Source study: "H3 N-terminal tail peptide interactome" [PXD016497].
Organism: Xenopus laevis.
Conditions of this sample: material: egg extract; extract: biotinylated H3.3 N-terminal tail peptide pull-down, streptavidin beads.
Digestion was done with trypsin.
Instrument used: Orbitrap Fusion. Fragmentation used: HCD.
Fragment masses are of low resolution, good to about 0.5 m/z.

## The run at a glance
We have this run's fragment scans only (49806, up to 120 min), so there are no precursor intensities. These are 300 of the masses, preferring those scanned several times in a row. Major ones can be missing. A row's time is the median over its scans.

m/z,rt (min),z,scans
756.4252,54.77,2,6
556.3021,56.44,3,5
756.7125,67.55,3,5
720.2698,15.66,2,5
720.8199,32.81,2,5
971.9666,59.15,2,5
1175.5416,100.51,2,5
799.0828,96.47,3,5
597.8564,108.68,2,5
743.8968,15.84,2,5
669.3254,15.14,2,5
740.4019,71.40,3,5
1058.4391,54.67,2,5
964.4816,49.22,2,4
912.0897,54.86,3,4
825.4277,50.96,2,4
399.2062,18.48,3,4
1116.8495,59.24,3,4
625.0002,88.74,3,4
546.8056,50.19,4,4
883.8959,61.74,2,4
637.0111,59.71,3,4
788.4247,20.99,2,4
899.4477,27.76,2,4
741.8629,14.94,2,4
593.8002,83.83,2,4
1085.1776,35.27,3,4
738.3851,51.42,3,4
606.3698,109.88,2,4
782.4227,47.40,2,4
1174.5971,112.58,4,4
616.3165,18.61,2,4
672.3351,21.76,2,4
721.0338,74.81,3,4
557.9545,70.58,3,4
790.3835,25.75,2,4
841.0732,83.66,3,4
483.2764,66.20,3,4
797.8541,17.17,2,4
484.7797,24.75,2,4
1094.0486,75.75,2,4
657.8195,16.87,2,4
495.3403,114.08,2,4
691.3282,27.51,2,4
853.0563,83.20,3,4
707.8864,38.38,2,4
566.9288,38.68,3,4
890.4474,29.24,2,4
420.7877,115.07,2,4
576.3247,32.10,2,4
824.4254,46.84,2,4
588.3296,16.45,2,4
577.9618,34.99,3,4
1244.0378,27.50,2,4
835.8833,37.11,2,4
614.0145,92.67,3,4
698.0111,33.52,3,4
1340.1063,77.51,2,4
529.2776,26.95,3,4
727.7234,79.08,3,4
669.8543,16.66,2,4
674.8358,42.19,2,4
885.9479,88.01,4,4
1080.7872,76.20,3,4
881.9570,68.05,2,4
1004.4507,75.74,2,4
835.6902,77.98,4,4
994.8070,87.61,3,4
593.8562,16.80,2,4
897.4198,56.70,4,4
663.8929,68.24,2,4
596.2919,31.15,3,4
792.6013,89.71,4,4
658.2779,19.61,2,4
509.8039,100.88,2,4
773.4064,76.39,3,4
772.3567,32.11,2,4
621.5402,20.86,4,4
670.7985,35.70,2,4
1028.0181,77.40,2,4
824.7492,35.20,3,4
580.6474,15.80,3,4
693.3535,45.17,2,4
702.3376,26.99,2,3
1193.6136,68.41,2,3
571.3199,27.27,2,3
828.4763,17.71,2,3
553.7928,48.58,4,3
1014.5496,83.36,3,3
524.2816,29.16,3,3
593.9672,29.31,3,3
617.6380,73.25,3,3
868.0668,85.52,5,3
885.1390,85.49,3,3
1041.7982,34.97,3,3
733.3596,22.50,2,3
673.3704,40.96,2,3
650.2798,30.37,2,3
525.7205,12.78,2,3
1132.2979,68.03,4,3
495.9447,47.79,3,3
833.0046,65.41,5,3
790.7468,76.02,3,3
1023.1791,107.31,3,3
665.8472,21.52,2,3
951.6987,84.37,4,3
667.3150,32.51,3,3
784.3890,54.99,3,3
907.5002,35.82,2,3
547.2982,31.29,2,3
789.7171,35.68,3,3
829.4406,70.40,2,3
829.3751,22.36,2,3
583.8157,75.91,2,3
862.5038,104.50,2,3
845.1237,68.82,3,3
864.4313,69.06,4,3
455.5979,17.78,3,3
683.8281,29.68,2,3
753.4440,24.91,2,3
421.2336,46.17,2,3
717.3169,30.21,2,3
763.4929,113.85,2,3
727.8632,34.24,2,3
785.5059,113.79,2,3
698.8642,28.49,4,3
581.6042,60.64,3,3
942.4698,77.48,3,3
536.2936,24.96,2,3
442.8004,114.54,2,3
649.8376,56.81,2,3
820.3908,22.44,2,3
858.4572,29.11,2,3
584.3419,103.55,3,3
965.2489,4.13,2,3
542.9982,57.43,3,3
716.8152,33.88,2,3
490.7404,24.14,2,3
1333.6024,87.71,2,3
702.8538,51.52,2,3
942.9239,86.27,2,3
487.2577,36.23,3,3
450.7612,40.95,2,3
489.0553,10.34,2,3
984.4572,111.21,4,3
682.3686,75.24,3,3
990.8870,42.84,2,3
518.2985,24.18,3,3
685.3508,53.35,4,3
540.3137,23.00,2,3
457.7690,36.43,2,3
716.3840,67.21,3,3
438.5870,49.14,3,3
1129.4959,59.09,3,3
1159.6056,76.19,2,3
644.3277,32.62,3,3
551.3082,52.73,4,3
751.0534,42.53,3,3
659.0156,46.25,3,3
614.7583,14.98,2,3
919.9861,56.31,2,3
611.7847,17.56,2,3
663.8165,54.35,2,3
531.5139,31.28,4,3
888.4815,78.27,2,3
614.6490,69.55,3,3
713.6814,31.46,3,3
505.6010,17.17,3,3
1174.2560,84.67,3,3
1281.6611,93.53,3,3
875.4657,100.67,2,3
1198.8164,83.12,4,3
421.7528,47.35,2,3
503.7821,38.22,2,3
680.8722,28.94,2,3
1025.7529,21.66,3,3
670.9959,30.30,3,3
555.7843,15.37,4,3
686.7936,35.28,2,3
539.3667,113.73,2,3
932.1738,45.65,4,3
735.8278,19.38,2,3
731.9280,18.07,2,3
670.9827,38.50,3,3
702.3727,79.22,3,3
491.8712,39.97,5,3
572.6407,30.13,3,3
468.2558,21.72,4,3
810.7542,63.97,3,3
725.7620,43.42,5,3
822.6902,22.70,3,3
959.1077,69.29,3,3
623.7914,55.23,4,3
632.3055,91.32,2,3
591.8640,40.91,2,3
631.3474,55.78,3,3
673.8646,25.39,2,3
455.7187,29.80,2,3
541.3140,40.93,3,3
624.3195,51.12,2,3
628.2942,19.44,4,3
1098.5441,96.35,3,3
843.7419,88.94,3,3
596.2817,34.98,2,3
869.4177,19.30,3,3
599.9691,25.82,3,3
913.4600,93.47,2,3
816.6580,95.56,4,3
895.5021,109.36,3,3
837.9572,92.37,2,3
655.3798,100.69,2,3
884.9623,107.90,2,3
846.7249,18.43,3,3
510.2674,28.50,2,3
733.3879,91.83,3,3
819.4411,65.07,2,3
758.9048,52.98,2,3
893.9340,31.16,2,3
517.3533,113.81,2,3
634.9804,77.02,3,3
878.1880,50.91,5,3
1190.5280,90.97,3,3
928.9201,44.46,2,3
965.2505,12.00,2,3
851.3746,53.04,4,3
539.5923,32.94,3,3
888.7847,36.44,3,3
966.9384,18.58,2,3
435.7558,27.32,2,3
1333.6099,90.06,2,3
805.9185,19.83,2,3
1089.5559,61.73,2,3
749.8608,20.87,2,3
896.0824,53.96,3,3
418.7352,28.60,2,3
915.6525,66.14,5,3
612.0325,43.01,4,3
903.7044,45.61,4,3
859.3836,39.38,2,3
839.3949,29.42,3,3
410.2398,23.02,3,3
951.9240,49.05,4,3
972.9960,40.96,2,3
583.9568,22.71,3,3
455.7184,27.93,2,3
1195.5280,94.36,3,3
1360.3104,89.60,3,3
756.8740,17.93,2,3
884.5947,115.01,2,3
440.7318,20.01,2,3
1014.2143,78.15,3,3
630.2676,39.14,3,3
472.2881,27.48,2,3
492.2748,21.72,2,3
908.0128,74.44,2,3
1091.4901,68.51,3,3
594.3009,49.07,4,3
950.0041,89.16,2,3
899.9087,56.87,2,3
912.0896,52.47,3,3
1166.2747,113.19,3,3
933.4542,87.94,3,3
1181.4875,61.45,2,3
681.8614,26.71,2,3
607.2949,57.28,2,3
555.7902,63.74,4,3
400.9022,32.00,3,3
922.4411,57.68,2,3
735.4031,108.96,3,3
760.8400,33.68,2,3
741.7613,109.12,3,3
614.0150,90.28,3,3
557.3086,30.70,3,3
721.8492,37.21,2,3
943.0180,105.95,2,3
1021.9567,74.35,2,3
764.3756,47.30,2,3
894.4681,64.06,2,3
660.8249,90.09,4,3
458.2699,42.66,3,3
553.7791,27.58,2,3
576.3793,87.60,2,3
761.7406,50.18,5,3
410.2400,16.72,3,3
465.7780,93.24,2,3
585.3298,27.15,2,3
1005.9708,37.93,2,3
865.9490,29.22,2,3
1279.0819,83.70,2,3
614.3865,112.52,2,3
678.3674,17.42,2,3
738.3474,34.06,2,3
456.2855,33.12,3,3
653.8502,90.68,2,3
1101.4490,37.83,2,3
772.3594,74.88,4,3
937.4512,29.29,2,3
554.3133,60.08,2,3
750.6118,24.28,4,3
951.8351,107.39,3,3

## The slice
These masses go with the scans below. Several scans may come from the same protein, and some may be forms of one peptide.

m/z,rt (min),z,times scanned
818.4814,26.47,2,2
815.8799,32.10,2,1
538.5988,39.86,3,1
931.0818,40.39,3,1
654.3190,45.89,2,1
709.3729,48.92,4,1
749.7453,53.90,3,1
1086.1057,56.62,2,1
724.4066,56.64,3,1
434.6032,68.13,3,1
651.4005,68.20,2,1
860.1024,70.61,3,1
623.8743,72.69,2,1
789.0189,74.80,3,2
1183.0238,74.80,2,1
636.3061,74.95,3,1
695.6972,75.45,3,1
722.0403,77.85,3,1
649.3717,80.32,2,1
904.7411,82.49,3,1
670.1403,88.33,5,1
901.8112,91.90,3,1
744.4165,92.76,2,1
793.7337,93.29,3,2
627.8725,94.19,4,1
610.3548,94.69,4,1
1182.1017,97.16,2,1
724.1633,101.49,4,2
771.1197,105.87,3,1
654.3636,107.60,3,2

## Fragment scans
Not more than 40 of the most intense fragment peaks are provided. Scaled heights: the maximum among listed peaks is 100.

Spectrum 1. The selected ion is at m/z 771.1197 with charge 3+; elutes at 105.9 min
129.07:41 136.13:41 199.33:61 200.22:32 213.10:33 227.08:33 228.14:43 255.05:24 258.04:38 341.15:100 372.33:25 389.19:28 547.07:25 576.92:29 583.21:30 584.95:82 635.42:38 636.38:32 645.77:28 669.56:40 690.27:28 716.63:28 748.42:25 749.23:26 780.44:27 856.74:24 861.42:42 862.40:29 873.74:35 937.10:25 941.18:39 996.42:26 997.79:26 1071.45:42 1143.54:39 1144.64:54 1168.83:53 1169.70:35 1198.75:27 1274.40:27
Assignment: LLNILEKGFDPPIIIFVNQK - 90%
From: Probable ATP-dependent RNA helicase DDX23 (ddx23.S, A0A1L8H9N0)
Fragment assignments: 341.15 is b3+; 584.95 is y10++; 1071.45 is y9+; 861.42 is y7+; 129.07 is y1-H2O+; 669.56 is b12++; 1143.54 is b10+; 258.04 is y2-NH3+; 635.42 is y5+; 227.08 is b2+; 862.40 is y7+ iso1; 389.19 is y3+; 748.42 is y6+

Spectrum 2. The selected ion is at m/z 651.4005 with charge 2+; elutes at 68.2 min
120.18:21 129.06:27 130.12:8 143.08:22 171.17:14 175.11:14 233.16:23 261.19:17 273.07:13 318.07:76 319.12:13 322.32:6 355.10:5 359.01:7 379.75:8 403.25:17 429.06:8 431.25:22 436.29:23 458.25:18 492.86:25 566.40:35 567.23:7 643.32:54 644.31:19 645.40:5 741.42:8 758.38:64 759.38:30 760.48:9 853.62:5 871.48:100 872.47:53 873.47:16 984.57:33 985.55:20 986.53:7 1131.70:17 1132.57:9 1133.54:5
Assignment: GLFIIDGKGILR - 99%
From: Peroxiredoxin-2 (XELAEV_18019080mg, A0A974HUI4)
Fragment assignments: 871.48 is y8+; 318.07 is b3+; 758.38 is y7+; 643.32 is y6+; 872.47 is y8+ iso1; 566.40 is y10++; 984.57 is y9+; 759.38 is y7+ iso1; 492.86 is y9++; 436.29 is y8++; 143.08 is a2+; 431.25 is b4+; 120.18 is imm F; 985.55 is y9+ iso1; 644.31 is y6+ iso1; 458.25 is y4+; 1131.70 is y10+; 403.25 is a4+; 171.17 is b2+; 175.11 is y1+; 1132.57 is y10+ iso1; 741.42 is y7-NH3+; 379.75 is y7++; 322.32 is y6++; 853.62 is y8-H2O+

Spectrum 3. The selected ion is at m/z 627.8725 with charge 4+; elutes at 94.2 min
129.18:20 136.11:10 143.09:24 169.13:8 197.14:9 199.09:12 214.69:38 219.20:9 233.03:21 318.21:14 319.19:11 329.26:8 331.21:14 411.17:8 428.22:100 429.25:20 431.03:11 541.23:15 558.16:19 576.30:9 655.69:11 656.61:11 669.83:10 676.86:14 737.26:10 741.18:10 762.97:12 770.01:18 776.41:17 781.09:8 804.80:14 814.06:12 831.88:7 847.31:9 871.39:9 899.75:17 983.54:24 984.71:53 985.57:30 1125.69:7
Assignment: GLFIIDGKGILRQITINDLPVGR - 90%
From: Peroxiredoxin-2 (XELAEV_18019080mg, A0A974HUI4)
Fragment assignments: 428.22 is y4+; 984.71 is b18++ or y9+; 214.69 is y4++; 983.54 is y18++; 143.09 is a2+; 429.25 is y4+ iso1; 541.23 is y5+; 318.21 is b3+; 804.80 is y14++ or b15-H2O++; 331.21 is y3+; 762.97 is b14++; 411.17 is y4-NH3+

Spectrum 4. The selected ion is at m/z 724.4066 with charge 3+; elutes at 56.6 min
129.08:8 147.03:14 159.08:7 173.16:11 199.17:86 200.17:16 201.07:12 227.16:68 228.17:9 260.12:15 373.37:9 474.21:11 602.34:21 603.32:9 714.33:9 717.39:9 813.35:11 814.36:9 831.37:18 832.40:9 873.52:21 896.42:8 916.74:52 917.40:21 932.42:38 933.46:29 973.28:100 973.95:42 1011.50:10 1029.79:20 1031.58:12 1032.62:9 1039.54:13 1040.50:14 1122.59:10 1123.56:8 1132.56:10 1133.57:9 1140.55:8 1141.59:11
Assignment: ILLSGGRDGAVTVTNDGATILK - 99%
From: T-complex protein 1 subunit beta (cct2.S, Q8AVB7)
Fragment assignments: 973.28 is y20++; 199.17 is a2+; 227.16 is b2+; 916.74 is y19++; 932.42 is y9+; 933.46 is y9+ iso1; 602.34 is y6+; 1029.79 is y21++; 831.37 is y8+; 260.12 is y2+; 147.03 is y1+; 1039.54 is b11+; 1031.58 is y10+; 474.21 is y4+; 813.35 is y8-H2O+; 1122.59 is b12-H2O+; 1132.56 is y11+; 717.39 is y7+; 1032.62 is y10+ iso1; 832.40 is y8+ iso1; 603.32 is y6+ iso1; 129.08 is y1-H2O+; 1140.55 is b12+; 1123.56 is b12-H2O+ iso1

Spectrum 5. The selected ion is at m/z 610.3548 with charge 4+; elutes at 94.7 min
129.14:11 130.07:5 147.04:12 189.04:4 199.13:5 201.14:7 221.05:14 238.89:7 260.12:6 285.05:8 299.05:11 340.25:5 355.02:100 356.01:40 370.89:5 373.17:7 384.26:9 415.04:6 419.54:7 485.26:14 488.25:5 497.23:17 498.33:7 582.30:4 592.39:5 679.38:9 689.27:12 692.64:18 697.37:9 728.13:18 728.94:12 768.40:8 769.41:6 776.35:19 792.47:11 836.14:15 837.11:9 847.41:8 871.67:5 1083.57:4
Assignment: RQVLLSASEAAEVILRVDDIIK - 99%
From: T-complex protein 1 subunit beta (cct2.S, Q8AVB7)
Fragment assignments: 728.13 is y13++; 692.64 is y12++; 497.23 is b4+; 836.14 is y15++; 147.04 is y1+; 689.27 is b19+++; 792.47 is y14++; 697.37 is b6+; 679.38 is b6-H2O+; 384.26 is b3+; 768.40 is b7+; 285.05 is b2+; 373.17 is y3+; 498.33 is b4+ iso1; 260.12 is y2+; 488.25 is y4+; 871.67 is y16++; 582.30 is a5+

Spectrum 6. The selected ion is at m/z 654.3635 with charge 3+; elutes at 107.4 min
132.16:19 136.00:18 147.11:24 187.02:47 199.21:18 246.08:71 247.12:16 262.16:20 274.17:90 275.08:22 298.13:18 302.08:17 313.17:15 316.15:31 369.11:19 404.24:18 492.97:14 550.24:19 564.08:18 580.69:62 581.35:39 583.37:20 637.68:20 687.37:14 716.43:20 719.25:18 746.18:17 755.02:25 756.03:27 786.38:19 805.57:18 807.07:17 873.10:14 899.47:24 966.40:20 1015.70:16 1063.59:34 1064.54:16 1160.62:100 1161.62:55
Assignment: SWVDSILPPHILEVIDK - 99%
From: Probable ATP-dependent RNA helicase DDX23 (ddx23.S, A0A1L8H9N0)
Fragment assignments: 1160.62 is y10+; 274.17 is b2+; 246.08 is a2+; 580.69 is y10++; 1161.62 is y10+ iso1; 1063.59 is y9+; 147.11 is y1+; 262.16 is y2+; 637.68 is y11++; 716.43 is y6+; 302.08 is y5++; 1064.54 is y9+ iso1

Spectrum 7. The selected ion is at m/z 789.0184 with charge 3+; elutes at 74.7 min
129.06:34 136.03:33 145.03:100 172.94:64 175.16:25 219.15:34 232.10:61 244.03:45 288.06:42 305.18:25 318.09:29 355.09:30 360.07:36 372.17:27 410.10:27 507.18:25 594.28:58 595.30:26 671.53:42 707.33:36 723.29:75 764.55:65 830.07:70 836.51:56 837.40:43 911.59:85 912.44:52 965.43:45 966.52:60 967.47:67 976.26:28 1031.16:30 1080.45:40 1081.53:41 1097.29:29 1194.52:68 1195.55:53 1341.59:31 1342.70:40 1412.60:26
Assignment: TADQQYMDAFNDELESFKGR - 99%
From: Hsp90 co-chaperone Cdc37 (cdc37.S, Q8AVN8)
Fragment assignments: 145.03 is a2+; 911.59 is y15++; 723.29 is y6+; 830.07 is y14++; 1194.52 is y10+; 764.55 is y13++; 172.94 is b2+; 232.10 is y2+; 594.28 is y5+; 836.51 is y7+; 1195.55 is y10+ iso1; 965.43 is y8+; 288.06 is b3+; 671.53 is y11++; 1080.45 is y9+; 707.33 is b6+ or y12++; 360.07 is y3+; 136.03 is imm Y; 1341.59 is y11+; 1097.29 is y18++; 595.30 is y5+ iso1; 1412.60 is y12+; 507.18 is y4+; 175.16 is y1+

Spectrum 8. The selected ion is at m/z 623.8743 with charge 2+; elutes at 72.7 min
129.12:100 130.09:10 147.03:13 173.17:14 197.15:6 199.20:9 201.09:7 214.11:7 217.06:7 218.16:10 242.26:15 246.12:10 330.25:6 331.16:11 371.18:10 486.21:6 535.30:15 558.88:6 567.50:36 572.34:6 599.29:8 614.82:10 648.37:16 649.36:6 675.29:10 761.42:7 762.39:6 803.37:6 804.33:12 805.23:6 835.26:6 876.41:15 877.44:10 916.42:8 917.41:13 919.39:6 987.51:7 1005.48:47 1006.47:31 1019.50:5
Assignment: QIEDLKFLLK - 80% / IQEDLKFLLK - 15%
The peaks leave doubt about the order of one residue pair.
From: Caspase-8-like isoform X1 (LOC121398237, A0A8J1LU66), if the peptide is right
Fragment assignments for the leading candidate: 129.12 is y1-H2O+; 1005.48 is y8+; 1006.47 is y8+ iso1; 648.37 is y5+; 242.26 is b2+ or y2-H2O+; 876.41 is y7+; 147.03 is y1+; 371.18 is b3+; 877.44 is y7+ iso1; 614.82 is parent-H2O++; 599.29 is b5+; 761.42 is y6+; 214.11 is a2+; 649.36 is y5+ iso1; 486.21 is b4+

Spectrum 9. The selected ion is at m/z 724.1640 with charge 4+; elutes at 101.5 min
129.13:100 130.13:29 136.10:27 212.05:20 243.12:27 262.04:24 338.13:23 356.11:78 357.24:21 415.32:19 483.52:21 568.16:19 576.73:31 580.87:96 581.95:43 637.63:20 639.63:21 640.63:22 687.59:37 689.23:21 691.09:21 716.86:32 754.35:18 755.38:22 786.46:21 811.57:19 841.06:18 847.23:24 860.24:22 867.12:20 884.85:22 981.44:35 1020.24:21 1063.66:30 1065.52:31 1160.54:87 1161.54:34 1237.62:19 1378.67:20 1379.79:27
Against scan 6, the neutral mass is about 932.56 Da heavier. Recurring here: scan 6's y2+, y9+, y10+ and y10++.
Assignment: GGKIPNPIRSWVDSILPPHILEVIDK - 90%
From: Probable ATP-dependent RNA helicase DDX23 (ddx23.S, A0A1L8H9N0)
Fragment assignments: 129.13 is y1-H2O+; 580.87 is y10++; 1160.54 is y10+; 356.11 is b4+; 981.44 is y17++; 1161.54 is y10+ iso1; 1063.66 is y9+; 243.12 is b3+; 262.04 is y2+; 338.13 is b4-H2O+; 884.85 is y23+++; 357.24 is b4+ iso1; 689.23 is b19+++; 637.63 is y11++ or b18-H2O+++; 415.32 is y7++; 754.35 is b14++

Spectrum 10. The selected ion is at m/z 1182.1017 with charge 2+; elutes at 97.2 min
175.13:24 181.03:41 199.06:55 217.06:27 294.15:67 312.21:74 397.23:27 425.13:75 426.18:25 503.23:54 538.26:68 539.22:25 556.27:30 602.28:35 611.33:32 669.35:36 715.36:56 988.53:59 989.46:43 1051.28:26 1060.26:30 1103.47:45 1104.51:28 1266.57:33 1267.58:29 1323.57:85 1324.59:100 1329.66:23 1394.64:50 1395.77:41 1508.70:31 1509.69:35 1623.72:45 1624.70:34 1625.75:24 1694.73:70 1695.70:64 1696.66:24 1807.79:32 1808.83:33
Assignment: MLPTIIADNAGYDSADLVSQLR - 99%
From: T-complex protein 1 subunit beta (cct2.S, Q8AVB7)
Fragment assignments: 1323.57 is y12+; 425.13 is b4-H2O+; 1694.73 is y16+; 538.26 is b5-H2O+; 1695.70 is y16+ iso1; 988.53 is y9+; 715.36 is y6+; 503.23 is y4+; 1394.64 is y13+; 1103.47 is y10+; 1623.72 is y15+; 989.46 is y9+ iso1; 1395.77 is y13+ iso1; 669.35 is b6+; 602.28 is y5+; 1509.69 is y14+ iso1; 1624.70 is y15+ iso1; 1808.83 is y17+ iso1; 1266.57 is y11+; 1807.79 is y17+; 1508.70 is y14+; 556.27 is b5+; 1060.26 is y20++; 1267.58 is y11+ iso1; 1104.51 is y10+ iso1; 217.06 is a2+; 426.18 is b4-H2O+ iso1; 539.22 is b5-H2O+ iso1; 175.13 is y1+

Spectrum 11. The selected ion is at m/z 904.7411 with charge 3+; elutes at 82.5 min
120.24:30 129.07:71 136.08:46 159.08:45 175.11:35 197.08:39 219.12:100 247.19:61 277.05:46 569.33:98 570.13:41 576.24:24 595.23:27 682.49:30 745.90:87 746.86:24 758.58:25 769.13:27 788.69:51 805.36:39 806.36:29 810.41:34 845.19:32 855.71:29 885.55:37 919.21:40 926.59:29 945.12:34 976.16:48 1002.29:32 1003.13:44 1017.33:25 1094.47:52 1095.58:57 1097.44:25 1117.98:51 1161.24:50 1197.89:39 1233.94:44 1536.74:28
Assignment: FVFEWDASEDTSTDYNPLYKER - 90%
From: Probable ATP-dependent RNA helicase DDX23 (ddx23.S, A0A1L8H9N0)
Fragment assignments: 219.12 is a2+; 247.19 is b2+; 1095.58 is y18++; 136.08 is imm Y; 159.08 is imm W; 1003.13 is b17++; 1233.94 is y20++; 919.21 is y7+; 805.36 is y6+; 175.11 is y1+; 945.12 is y16++; 1002.29 is y17++; 120.24 is imm F; 855.71 is y21+++; 595.23 is y4+; 758.58 is b13++

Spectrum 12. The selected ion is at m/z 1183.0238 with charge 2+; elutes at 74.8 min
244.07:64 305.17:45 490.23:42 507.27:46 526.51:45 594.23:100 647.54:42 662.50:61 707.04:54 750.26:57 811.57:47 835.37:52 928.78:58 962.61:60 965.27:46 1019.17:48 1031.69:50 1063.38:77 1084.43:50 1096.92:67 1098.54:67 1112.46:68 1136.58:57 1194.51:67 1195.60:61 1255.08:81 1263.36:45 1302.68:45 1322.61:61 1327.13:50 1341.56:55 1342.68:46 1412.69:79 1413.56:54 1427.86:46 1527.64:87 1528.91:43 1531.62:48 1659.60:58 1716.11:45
Same neutral mass as scan 7, in a different charge state and at about the same time. The peaks in common include that scan's y4+, y5+, y10+, y11+, y12+ and y18++.
Assignment: TADQQYMDAFNDELESFKGR - 90%
From: Hsp90 co-chaperone Cdc37 (cdc37.S, Q8AVN8)
Fragment assignments: 594.23 is y5+; 1527.64 is y13+; 1412.69 is y12+; 1096.92 is y18++; 1194.51 is y10+; 1195.60 is y10+ iso1; 1341.56 is y11+; 707.04 is y12++ or b6+; 1413.56 is y12+ iso1; 1342.68 is y11+ iso1; 507.27 is y4+

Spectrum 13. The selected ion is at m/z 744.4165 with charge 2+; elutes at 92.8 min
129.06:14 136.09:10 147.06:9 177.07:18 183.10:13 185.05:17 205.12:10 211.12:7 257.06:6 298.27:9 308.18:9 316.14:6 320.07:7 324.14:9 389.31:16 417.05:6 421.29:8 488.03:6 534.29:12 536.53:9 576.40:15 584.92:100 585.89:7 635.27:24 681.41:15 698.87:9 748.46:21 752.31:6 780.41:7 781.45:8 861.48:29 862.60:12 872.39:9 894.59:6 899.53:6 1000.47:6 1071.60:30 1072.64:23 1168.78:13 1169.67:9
Relative to scan 1, the neutral mass is about 823.52 Da lighter. Recurring here: that scan's y5+, y6+, y7+, y9+ and y10++. Moved by the same mass: scan 1's b10+ to 320.07 (b3+ here).
Assignment: GFDPPIIIFVNQK - 99%
From: Probable ATP-dependent RNA helicase DDX23 (ddx23.S, A0A1L8H9N0)
Fragment assignments: 584.92 is y10++; 1071.60 is y9+; 861.48 is y7+; 635.27 is y5+; 1072.64 is y9+ iso1; 748.46 is y6+; 177.07 is a2+; 389.31 is y3+ or a4+; 129.06 is y1-H2O+; 1168.78 is y10+; 862.60 is y7+ iso1; 205.12 is b2+; 147.06 is y1+; 1169.67 is y10+ iso1; 536.53 is y9++; 320.07 is b3+; 1000.47 is b9+; 257.06 is y2-H2O+; 488.03 is y8++; 417.05 is b4+

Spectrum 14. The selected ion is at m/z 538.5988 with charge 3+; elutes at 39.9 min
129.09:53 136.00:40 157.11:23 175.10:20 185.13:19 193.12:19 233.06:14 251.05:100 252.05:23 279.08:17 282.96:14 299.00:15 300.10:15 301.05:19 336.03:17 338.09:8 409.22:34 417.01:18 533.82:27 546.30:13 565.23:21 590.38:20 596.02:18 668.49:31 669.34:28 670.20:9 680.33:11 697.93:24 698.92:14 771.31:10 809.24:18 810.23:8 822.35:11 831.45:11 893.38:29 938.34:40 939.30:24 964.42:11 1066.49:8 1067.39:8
Assignment: DYGVLKEEDGVAYR - 99%
From: Peroxiredoxin-2 (XELAEV_18019080mg, A0A974HUI4)
Fragment assignments: 251.05 is a2+; 938.34 is y8+; 136.00 is imm Y; 409.22 is y3+; 668.49 is y12++; 533.82 is y9++; 939.30 is y8+ iso1; 157.11 is y1-H2O+; 565.23 is y5+; 590.38 is y10++; 175.10 is y1+; 417.01 is b4-H2O+; 809.24 is y7+; 279.08 is b2+; 336.03 is b3+; 680.33 is y6+; 338.09 is y2+; 1066.49 is y9+; 810.23 is y7+ iso1

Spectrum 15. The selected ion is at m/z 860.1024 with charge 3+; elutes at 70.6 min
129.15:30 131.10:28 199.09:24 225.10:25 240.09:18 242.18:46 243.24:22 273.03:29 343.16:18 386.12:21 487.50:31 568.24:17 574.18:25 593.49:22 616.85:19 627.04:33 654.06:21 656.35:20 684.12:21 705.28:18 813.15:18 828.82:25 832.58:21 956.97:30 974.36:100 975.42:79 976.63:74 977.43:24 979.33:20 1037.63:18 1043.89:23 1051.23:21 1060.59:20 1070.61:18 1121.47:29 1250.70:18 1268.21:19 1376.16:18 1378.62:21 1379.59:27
Assignment: LQSGQLPETFVEQFPYETHTVK - 90%
From: non-specific serine/threonine protein kinase (pkr2.L, A0A1L8G7H7)
Fragment assignments: 974.36 is y8+; 975.42 is y8+ iso1; 242.18 is b2+; 627.04 is b6+; 487.50 is y8++ or y12-H2O+++; 129.15 is y1-H2O+; 1121.47 is y9+; 225.10 is b2-NH3+; 386.12 is b4+; 1378.62 is y11+; 656.35 is b12-H2O++; 813.15 is y13++; 568.24 is y5-NH3+

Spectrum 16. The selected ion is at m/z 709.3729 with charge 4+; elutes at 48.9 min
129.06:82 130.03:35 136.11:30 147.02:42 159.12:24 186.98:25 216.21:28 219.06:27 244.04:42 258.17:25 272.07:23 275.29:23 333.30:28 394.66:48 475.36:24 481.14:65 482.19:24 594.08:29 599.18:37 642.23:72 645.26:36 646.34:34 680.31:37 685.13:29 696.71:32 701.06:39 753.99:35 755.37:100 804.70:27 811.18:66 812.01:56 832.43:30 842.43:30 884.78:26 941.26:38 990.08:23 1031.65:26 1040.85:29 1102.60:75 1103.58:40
Assignment: KLQSGQLPETFVEQFPYETHTVKK - 90%
From: non-specific serine/threonine protein kinase (pkr2.L, A0A1L8G7H7)
Fragment assignments: 755.37 is b7+; 129.06 is y1-H2O+; 1102.60 is y9+; 642.23 is b6+; 147.02 is y1+; 1103.58 is y9+ iso1; 753.99 is y12++; 136.11 is imm Y; 842.43 is y7+; 1040.85 is y17++; 1031.65 is y17-H2O++; 258.17 is y2-NH3+; 475.36 is y4+; 275.29 is y2+

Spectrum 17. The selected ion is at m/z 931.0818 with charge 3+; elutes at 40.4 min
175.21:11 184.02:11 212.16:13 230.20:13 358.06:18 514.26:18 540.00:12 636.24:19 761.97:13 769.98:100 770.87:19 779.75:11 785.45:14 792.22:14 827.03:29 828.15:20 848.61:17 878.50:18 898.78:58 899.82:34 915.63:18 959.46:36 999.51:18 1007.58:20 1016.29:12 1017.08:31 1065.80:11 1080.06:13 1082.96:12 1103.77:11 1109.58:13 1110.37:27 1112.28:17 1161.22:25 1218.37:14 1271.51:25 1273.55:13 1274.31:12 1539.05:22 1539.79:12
Assignment: NDQDTWDYTNPGLSGQGDAAGNPNKR - 90%
From: Heterogeneous nuclear ribonucleoprotein L (hnrnpl.L, A0A1L8F917)
Fragment assignments: 769.98 is y16++; 959.46 is y19++; 827.03 is y17++; 1110.37 is y11-NH3+; 1271.51 is y13+; 1007.58 is y20-H2O++; 636.24 is y13++; 358.06 is b3+; 514.26 is y4+; 999.51 is y10+; 1109.58 is y21++ or y11-H2O+; 230.20 is b2+; 212.16 is b2-H2O+; 1016.29 is y20++; 175.21 is y1+

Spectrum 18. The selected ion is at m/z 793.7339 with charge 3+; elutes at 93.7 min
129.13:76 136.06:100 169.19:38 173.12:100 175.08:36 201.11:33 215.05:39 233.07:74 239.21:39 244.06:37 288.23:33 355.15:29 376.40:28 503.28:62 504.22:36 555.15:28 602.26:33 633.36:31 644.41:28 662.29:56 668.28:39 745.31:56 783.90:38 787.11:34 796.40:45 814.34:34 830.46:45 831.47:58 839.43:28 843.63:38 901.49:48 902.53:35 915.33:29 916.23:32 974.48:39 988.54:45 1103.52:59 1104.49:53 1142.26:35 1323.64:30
Compared with scan 10, this peptide measures about 15.99 Da heavier. Shared peaks include that scan's y1+, y4+, y5+, y9+, y10+ and y12+.
Assignment: M[+15.9949]LPTIIADNAGYDSADLVSQLR - 90%
From: T-complex protein 1 subunit beta (cct2.S, Q8AVB7)
Fragment assignments: 136.06 is imm Y; 233.07 is a2+; 503.28 is y4+; 1103.52 is y10+; 662.29 is y12++; 901.49 is y8+; 830.46 is y7+; 988.54 is y9+; 175.08 is y1+; 902.53 is y8+ iso1; 288.23 is y2+; 602.26 is y5+; 1323.64 is y12+

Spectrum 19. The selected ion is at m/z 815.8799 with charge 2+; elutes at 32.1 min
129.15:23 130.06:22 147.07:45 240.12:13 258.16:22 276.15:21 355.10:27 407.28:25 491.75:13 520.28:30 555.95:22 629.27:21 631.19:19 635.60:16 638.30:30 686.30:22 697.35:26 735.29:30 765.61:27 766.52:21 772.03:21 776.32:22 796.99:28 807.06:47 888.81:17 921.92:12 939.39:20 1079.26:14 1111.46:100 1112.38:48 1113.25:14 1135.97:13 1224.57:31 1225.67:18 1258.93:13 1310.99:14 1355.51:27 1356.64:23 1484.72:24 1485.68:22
Assignment: REQSQFYGDLMEK - 99%
From: Probable ATP-dependent RNA helicase DDX23 (ddx23.S, A0A1L8H9N0)
Fragment assignments: 1111.46 is b9+; 1112.38 is b9+ iso1; 807.06 is parent-H2O++; 147.07 is y1+; 1224.57 is b10+; 520.28 is y4+; 1355.51 is b11+; 407.28 is y3+; 1484.72 is b12+; 129.15 is a1+ or y1-H2O+; 1356.64 is b11+ iso1; 776.32 is b6+; 258.16 is a2+ or y2-H2O+; 1485.68 is b12+ iso1; 629.27 is b5+; 276.15 is y2+; 939.39 is b7+; 1225.67 is b10+ iso1

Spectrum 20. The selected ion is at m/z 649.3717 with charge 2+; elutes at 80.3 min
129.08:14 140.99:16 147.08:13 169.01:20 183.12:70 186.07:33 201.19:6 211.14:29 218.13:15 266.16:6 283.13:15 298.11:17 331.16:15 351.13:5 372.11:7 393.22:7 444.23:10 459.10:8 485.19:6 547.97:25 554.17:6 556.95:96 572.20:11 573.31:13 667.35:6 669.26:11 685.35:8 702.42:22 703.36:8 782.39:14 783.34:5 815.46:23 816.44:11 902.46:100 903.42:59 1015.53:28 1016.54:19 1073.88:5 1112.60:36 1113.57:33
Assignment: ANPLSLEELLAK - 99%
From: Probable ATP-dependent RNA helicase DDX23 (ddx23.S, A0A1L8H9N0)
Fragment assignments: 902.46 is y8+; 556.95 is y10++; 903.42 is y8+ iso1; 1112.60 is y10+; 186.07 is b2+; 1015.53 is y9+; 547.97 is y10-H2O++; 815.46 is y7+; 702.42 is y6+; 169.01 is b2-NH3+; 1016.54 is y9+ iso1; 331.16 is y3+; 218.13 is y2+; 283.13 is b3+; 129.08 is y1-H2O+; 573.31 is y5+; 147.08 is y1+; 816.44 is y7+ iso1; 444.23 is y4+; 685.35 is y6-NH3+; 703.36 is y6+ iso1; 266.16 is b3-NH3+; 201.19 is y2-NH3+

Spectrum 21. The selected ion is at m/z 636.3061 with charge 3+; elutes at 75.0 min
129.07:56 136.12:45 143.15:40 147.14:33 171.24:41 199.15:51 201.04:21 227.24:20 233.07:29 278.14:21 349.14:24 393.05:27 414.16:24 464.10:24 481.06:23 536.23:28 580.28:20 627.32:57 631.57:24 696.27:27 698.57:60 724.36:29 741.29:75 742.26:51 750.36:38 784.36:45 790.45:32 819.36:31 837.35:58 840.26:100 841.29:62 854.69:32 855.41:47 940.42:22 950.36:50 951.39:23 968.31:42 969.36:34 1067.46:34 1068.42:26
Assignment: GIDIHDVSMVVNYDMAK - 99%
From: Probable ATP-dependent RNA helicase DDX23 (ddx23.S, A0A1L8H9N0)
Fragment assignments: 840.26 is y7+; 741.29 is y6+; 841.29 is y7+ iso1; 837.35 is b8+; 627.32 is y5+; 129.07 is y1-H2O+; 136.12 is imm Y; 968.31 is b9+; 171.24 is b2+; 143.15 is a2+; 750.36 is b7+; 1067.46 is b10+; 147.14 is y1+; 233.07 is y4++; 724.36 is y6-NH3+; 536.23 is b5+; 1068.42 is b10+ iso1; 464.10 is y4+; 349.14 is y3+; 201.04 is y2-NH3+

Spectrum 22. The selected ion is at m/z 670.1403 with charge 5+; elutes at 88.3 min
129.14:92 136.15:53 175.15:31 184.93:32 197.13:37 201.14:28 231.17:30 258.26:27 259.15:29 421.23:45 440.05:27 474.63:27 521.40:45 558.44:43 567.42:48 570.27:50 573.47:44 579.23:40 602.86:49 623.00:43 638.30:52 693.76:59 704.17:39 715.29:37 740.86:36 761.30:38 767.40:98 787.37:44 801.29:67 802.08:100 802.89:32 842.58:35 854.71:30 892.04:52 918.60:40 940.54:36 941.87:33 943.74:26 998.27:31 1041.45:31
Assignment: VRNAEIGNKDFELDVLEEAYTTEHWLVR - 90%
From: Dolichyl-diphosphooligosaccharide--protein glycosyltransferase subunit STT3A (stt3a.S, A0A8J0T6G3)
Fragment assignments: 801.29 is b14++; 136.15 is imm Y; 570.27 is b5+; 573.47 is y4+; 623.00 is b11++; 715.29 is b19+++; 940.54 is y7+; 1041.45 is y8+; 175.15 is y1+; 854.71 is b8+

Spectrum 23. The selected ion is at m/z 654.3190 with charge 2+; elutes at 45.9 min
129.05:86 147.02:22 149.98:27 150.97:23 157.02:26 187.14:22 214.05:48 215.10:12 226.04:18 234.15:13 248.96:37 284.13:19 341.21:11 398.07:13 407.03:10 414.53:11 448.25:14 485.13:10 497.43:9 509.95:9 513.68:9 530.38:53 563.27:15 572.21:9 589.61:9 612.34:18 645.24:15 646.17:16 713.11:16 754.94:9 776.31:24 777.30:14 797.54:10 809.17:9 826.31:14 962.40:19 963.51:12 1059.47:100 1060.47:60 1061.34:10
Assignment: TM[+15.9949]PWNVDTLSK - 99%
From: Hsp90 co-chaperone Cdc37 (cdc37.S, Q8AVN8)
Fragment assignments: 1059.47 is y9+; 129.05 is y1-H2O+; 1060.47 is y9+ iso1; 530.38 is y9++; 248.96 is b2+; 776.31 is y7+; 147.02 is y1+; 962.40 is y8+; 646.17 is b5+; 563.27 is y5+; 777.30 is y7+ iso1; 448.25 is y4+; 234.15 is y2+; 963.51 is y8+ iso1

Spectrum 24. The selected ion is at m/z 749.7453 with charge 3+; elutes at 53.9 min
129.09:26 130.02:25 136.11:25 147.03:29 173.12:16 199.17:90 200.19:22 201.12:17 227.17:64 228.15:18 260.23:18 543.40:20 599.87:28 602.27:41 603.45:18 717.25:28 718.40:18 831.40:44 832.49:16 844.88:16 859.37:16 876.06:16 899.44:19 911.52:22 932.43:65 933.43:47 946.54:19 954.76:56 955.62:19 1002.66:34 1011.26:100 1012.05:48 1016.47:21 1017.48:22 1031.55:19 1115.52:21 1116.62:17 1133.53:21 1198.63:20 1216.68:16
Assignment: ILLSSGRDSSVTVTNDGATILK - 99%
From: a variant or close relative of T-complex protein 1 subunit beta (cct2.S, Q8AVB7)
Fragment assignments: 1011.26 is y20++; 199.17 is a2+; 932.43 is y9+; 227.17 is b2+; 954.76 is y19++; 933.43 is y9+ iso1; 831.40 is y8+; 602.27 is y6+; 147.03 is y1+; 599.87 is b12-H2O++; 717.25 is y7+; 129.09 is y1-H2O+; 1115.52 is b11+; 1016.47 is b10+; 1031.55 is y10+; 260.23 is y2+; 603.45 is y6+ iso1; 1116.62 is b11+ iso1; 1216.68 is b12+; 832.49 is y8+ iso1

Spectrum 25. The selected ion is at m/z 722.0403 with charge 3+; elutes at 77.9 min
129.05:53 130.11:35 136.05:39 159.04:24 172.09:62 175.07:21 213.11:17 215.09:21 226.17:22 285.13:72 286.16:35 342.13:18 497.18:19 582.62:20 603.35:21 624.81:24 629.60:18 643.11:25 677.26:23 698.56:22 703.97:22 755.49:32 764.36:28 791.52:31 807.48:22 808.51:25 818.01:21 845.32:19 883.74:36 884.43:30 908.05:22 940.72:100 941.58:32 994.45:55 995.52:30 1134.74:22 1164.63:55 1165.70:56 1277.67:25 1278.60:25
Assignment: NGIIGDMGELGITESFQVKR - 99%
From: a variant or close relative of T-complex protein 1 subunit beta (cct2.S, Q8AVB7)
Fragment assignments: 940.72 is y17++; 285.13 is b3+; 172.09 is b2+; 1164.63 is y10+; 994.45 is y8+; 883.74 is y16++; 764.36 is y6+; 1277.67 is y11+; 1278.60 is y11+ iso1; 677.26 is y5+; 703.97 is y12++; 175.07 is y1+; 818.01 is b16++; 582.62 is y10++

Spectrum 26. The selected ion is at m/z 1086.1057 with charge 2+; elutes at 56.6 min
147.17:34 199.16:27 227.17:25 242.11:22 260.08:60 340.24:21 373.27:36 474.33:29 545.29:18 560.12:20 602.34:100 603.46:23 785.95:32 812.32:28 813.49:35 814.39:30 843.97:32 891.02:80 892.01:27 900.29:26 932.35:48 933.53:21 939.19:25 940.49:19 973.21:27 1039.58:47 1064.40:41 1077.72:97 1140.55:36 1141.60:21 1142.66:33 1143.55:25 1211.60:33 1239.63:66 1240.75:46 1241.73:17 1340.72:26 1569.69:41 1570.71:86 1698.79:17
Same neutral mass as scan 4, in a different charge state and at about the same time. Shared peaks include that scan's b11+, b12+, y1+, y2+, y4+, y6+, y9+ and y20++.
Assignment: ILLSGGRDGAVTVTNDGATILK - 99%
From: T-complex protein 1 subunit beta (cct2.S, Q8AVB7)
Fragment assignments: 602.34 is y6+; 1239.63 is b13+; 260.08 is y2+; 932.35 is y9+; 1039.58 is b11+; 1240.75 is b13+ iso1; 1569.69 is b16+; 373.27 is y3+; 1140.55 is b12+; 147.17 is y1+; 474.33 is y4+; 812.32 is b8+; 973.21 is y20++; 199.16 is a2+; 1340.72 is b14+; 900.29 is b19++; 227.17 is b2+; 603.46 is y6+ iso1; 242.11 is y2-H2O+; 933.53 is y9+ iso1; 1141.60 is b12+ iso1; 340.24 is b3+; 940.49 is b10+; 545.29 is y5+

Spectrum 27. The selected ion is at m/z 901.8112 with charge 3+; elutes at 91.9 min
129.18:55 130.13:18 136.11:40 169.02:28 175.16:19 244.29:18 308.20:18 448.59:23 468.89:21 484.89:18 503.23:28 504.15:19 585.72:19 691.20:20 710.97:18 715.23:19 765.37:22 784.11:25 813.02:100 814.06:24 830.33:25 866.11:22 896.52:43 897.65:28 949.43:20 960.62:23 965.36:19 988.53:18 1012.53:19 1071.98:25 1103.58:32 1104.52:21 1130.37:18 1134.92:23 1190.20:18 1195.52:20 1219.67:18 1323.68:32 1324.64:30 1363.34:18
Against scan 10, the neutral mass is about 340.22 Da heavier. Shared peaks include scan 10's y1+, y4+, y6+, y9+, y10+ and y12+. Moved by the same mass: scan 10's b5+ to 896.52 (b8+ here).
Assignment: ALRMLPTIIADNAGYDSADLVSQLR - 90%
From: T-complex protein 1 subunit beta (cct2.S, Q8AVB7)
Fragment assignments: 896.52 is b8+; 136.11 is imm Y; 1323.68 is y12+; 1103.58 is y10+; 1324.64 is y12+ iso1; 897.65 is b8+ iso1; 503.23 is y4+; 830.33 is y7+; 765.37 is b7-H2O+; 1104.52 is y10+ iso1; 691.20 is b13++; 1195.52 is b11+; 175.16 is y1+; 715.23 is y6+; 988.53 is y9+

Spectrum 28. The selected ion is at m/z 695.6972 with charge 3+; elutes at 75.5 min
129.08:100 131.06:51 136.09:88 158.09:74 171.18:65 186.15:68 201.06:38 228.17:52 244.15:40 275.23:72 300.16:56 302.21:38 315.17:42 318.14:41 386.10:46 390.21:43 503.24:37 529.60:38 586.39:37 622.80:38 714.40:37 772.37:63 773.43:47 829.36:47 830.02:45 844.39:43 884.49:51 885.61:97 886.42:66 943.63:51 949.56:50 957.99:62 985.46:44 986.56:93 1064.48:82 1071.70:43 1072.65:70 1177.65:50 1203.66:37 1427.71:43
Assignment: LGGSLTESYLDEGFLLDKK - 99%
From: a variant or close relative of T-complex protein 1 subunit beta (cct2.S, Q8AVB7)
Fragment assignments: 129.08 is y1-H2O+; 986.56 is y18++; 136.09 is imm Y; 1064.48 is y9+; 275.23 is y2+; 171.18 is b2+; 957.99 is y17++; 228.17 is b3+; 1177.65 is y10+; 949.56 is y8+; 829.36 is y14++; 390.21 is y3+; 1427.71 is y12+; 315.17 is b4+; 503.24 is y4+; 714.40 is y12++

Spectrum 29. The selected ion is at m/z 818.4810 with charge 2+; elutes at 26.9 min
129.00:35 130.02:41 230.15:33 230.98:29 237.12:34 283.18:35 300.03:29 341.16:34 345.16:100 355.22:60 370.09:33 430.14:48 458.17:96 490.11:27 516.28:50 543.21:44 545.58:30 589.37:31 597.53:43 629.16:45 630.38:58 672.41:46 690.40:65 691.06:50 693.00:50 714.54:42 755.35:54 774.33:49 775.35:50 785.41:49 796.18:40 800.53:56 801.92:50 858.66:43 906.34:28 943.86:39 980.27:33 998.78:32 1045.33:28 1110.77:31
Assignment: no confident match

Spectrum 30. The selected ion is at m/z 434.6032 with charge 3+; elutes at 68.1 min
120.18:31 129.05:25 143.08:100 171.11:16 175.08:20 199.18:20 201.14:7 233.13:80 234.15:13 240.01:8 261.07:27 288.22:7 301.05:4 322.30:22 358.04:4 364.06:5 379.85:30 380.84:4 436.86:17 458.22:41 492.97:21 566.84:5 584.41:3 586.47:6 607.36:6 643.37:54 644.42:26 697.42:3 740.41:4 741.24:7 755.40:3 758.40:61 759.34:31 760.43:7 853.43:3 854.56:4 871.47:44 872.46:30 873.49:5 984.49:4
The same neutral mass as scan 2, at another charge and at about the same time. Shared peaks include that scan's y6+, y6++, y7+, y7++, y8+, y9+, y9++ and y10++.
Assignment: GLFIIDGKGILR - 99%
From: Peroxiredoxin-2 (XELAEV_18019080mg, A0A974HUI4)
Fragment assignments: 143.08 is a2+; 758.40 is y7+; 643.37 is y6+; 871.47 is y8+; 458.22 is y4+; 759.34 is y7+ iso1; 120.18 is imm F; 379.85 is y7++; 872.46 is y8+ iso1; 644.42 is y6+ iso1; 322.30 is y6++; 492.97 is y9++; 175.08 is y1+; 171.11 is b2+; 288.22 is y2+; 201.14 is y3++; 586.47 is y5+; 566.84 is y10++; 854.56 is y8-NH3+; 984.49 is y9+; 740.41 is y7-H2O+; 853.43 is y8-H2O+

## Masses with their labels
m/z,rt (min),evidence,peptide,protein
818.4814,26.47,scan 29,unassigned,-
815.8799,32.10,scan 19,REQSQFYGDLMEK,ddx23.S
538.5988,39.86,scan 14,DYGVLKEEDGVAYR,Peroxiredoxin-2 (A0A974HUI4)
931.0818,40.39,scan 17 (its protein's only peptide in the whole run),NDQDTWDYTNPGLSGQGDAAGNPNKR,hnrnpl.L (rests on one peptide)
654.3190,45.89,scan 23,TM[+15.9949]PWNVDTLSK,cdc37.S
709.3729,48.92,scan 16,KLQSGQLPETFVEQFPYETHTVKK,pkr2.L
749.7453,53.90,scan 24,ILLSSGRDSSVTVTNDGATILK,a variant or close relative of cct2.S
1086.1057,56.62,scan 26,ILLSGGRDGAVTVTNDGATILK,cct2.S
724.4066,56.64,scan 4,ILLSGGRDGAVTVTNDGATILK,cct2.S
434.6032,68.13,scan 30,GLFIIDGKGILR,Peroxiredoxin-2 (A0A974HUI4)
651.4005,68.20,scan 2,GLFIIDGKGILR,Peroxiredoxin-2 (A0A974HUI4)
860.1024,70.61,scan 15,LQSGQLPETFVEQFPYETHTVK,pkr2.L
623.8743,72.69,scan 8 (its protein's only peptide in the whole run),QIEDLKFLLK (uncertain),"Caspase-8-like isoform X1 (A0A8J1LU66), if the peptide is right (rests on one peptide)"
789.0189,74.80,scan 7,TADQQYMDAFNDELESFKGR,cdc37.S
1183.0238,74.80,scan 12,TADQQYMDAFNDELESFKGR,cdc37.S
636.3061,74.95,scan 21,GIDIHDVSMVVNYDMAK,ddx23.S
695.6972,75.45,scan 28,LGGSLTESYLDEGFLLDKK,a variant or close relative of cct2.S
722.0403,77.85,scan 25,NGIIGDMGELGITESFQVKR,a variant or close relative of cct2.S
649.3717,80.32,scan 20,ANPLSLEELLAK,ddx23.S
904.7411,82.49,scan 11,FVFEWDASEDTSTDYNPLYKER,ddx23.S
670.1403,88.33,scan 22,VRNAEIGNKDFELDVLEEAYTTEHWLVR,stt3a.S
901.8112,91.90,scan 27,ALRMLPTIIADNAGYDSADLVSQLR,cct2.S
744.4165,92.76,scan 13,GFDPPIIIFVNQK,ddx23.S
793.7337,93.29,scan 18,M[+15.9949]LPTIIADNAGYDSADLVSQLR,cct2.S
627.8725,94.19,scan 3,GLFIIDGKGILRQITINDLPVGR,Peroxiredoxin-2 (A0A974HUI4)
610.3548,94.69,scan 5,RQVLLSASEAAEVILRVDDIIK,cct2.S
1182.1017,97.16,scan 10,MLPTIIADNAGYDSADLVSQLR,cct2.S
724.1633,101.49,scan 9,GGKIPNPIRSWVDSILPPHILEVIDK,ddx23.S
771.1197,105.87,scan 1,LLNILEKGFDPPIIIFVNQK,ddx23.S
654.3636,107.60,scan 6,SWVDSILPPHILEVIDK,ddx23.S

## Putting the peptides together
- Scans 1, 6, 9, 11, 13, 19, 20 and 21: 8 peptides of Probable ATP-dependent RNA helicase DDX23 (ddx23.S, A0A1L8H9N0). These scans cover residues 121-132, 254-275, 296-308, 365-390, 637-656 and 709-725 of its 802 residues.
- Scans 2, 3, 14 and 30: 3 peptides of Peroxiredoxin-2 (XELAEV_18019080mg, A0A974HUI4). These scans cover residues 118-154 of its 202 residues.
- Scans 4, 5, 10, 18, 24, 25, 26, 27 and 28: 7 peptides of T-complex protein 1 subunit beta (cct2.S, Q8AVB7) or of its close relatives.
- Scans 7, 12 and 23: 2 peptides of Hsp90 co-chaperone Cdc37 (cdc37.S, Q8AVN8). These scans cover residues 111-121 and 242-261 of its 371 residues.
- Scans 15 and 16: 2 peptides of non-specific serine/threonine protein kinase (pkr2.L, A0A1L8G7H7). These scans cover residues 475-498 of its 528 residues.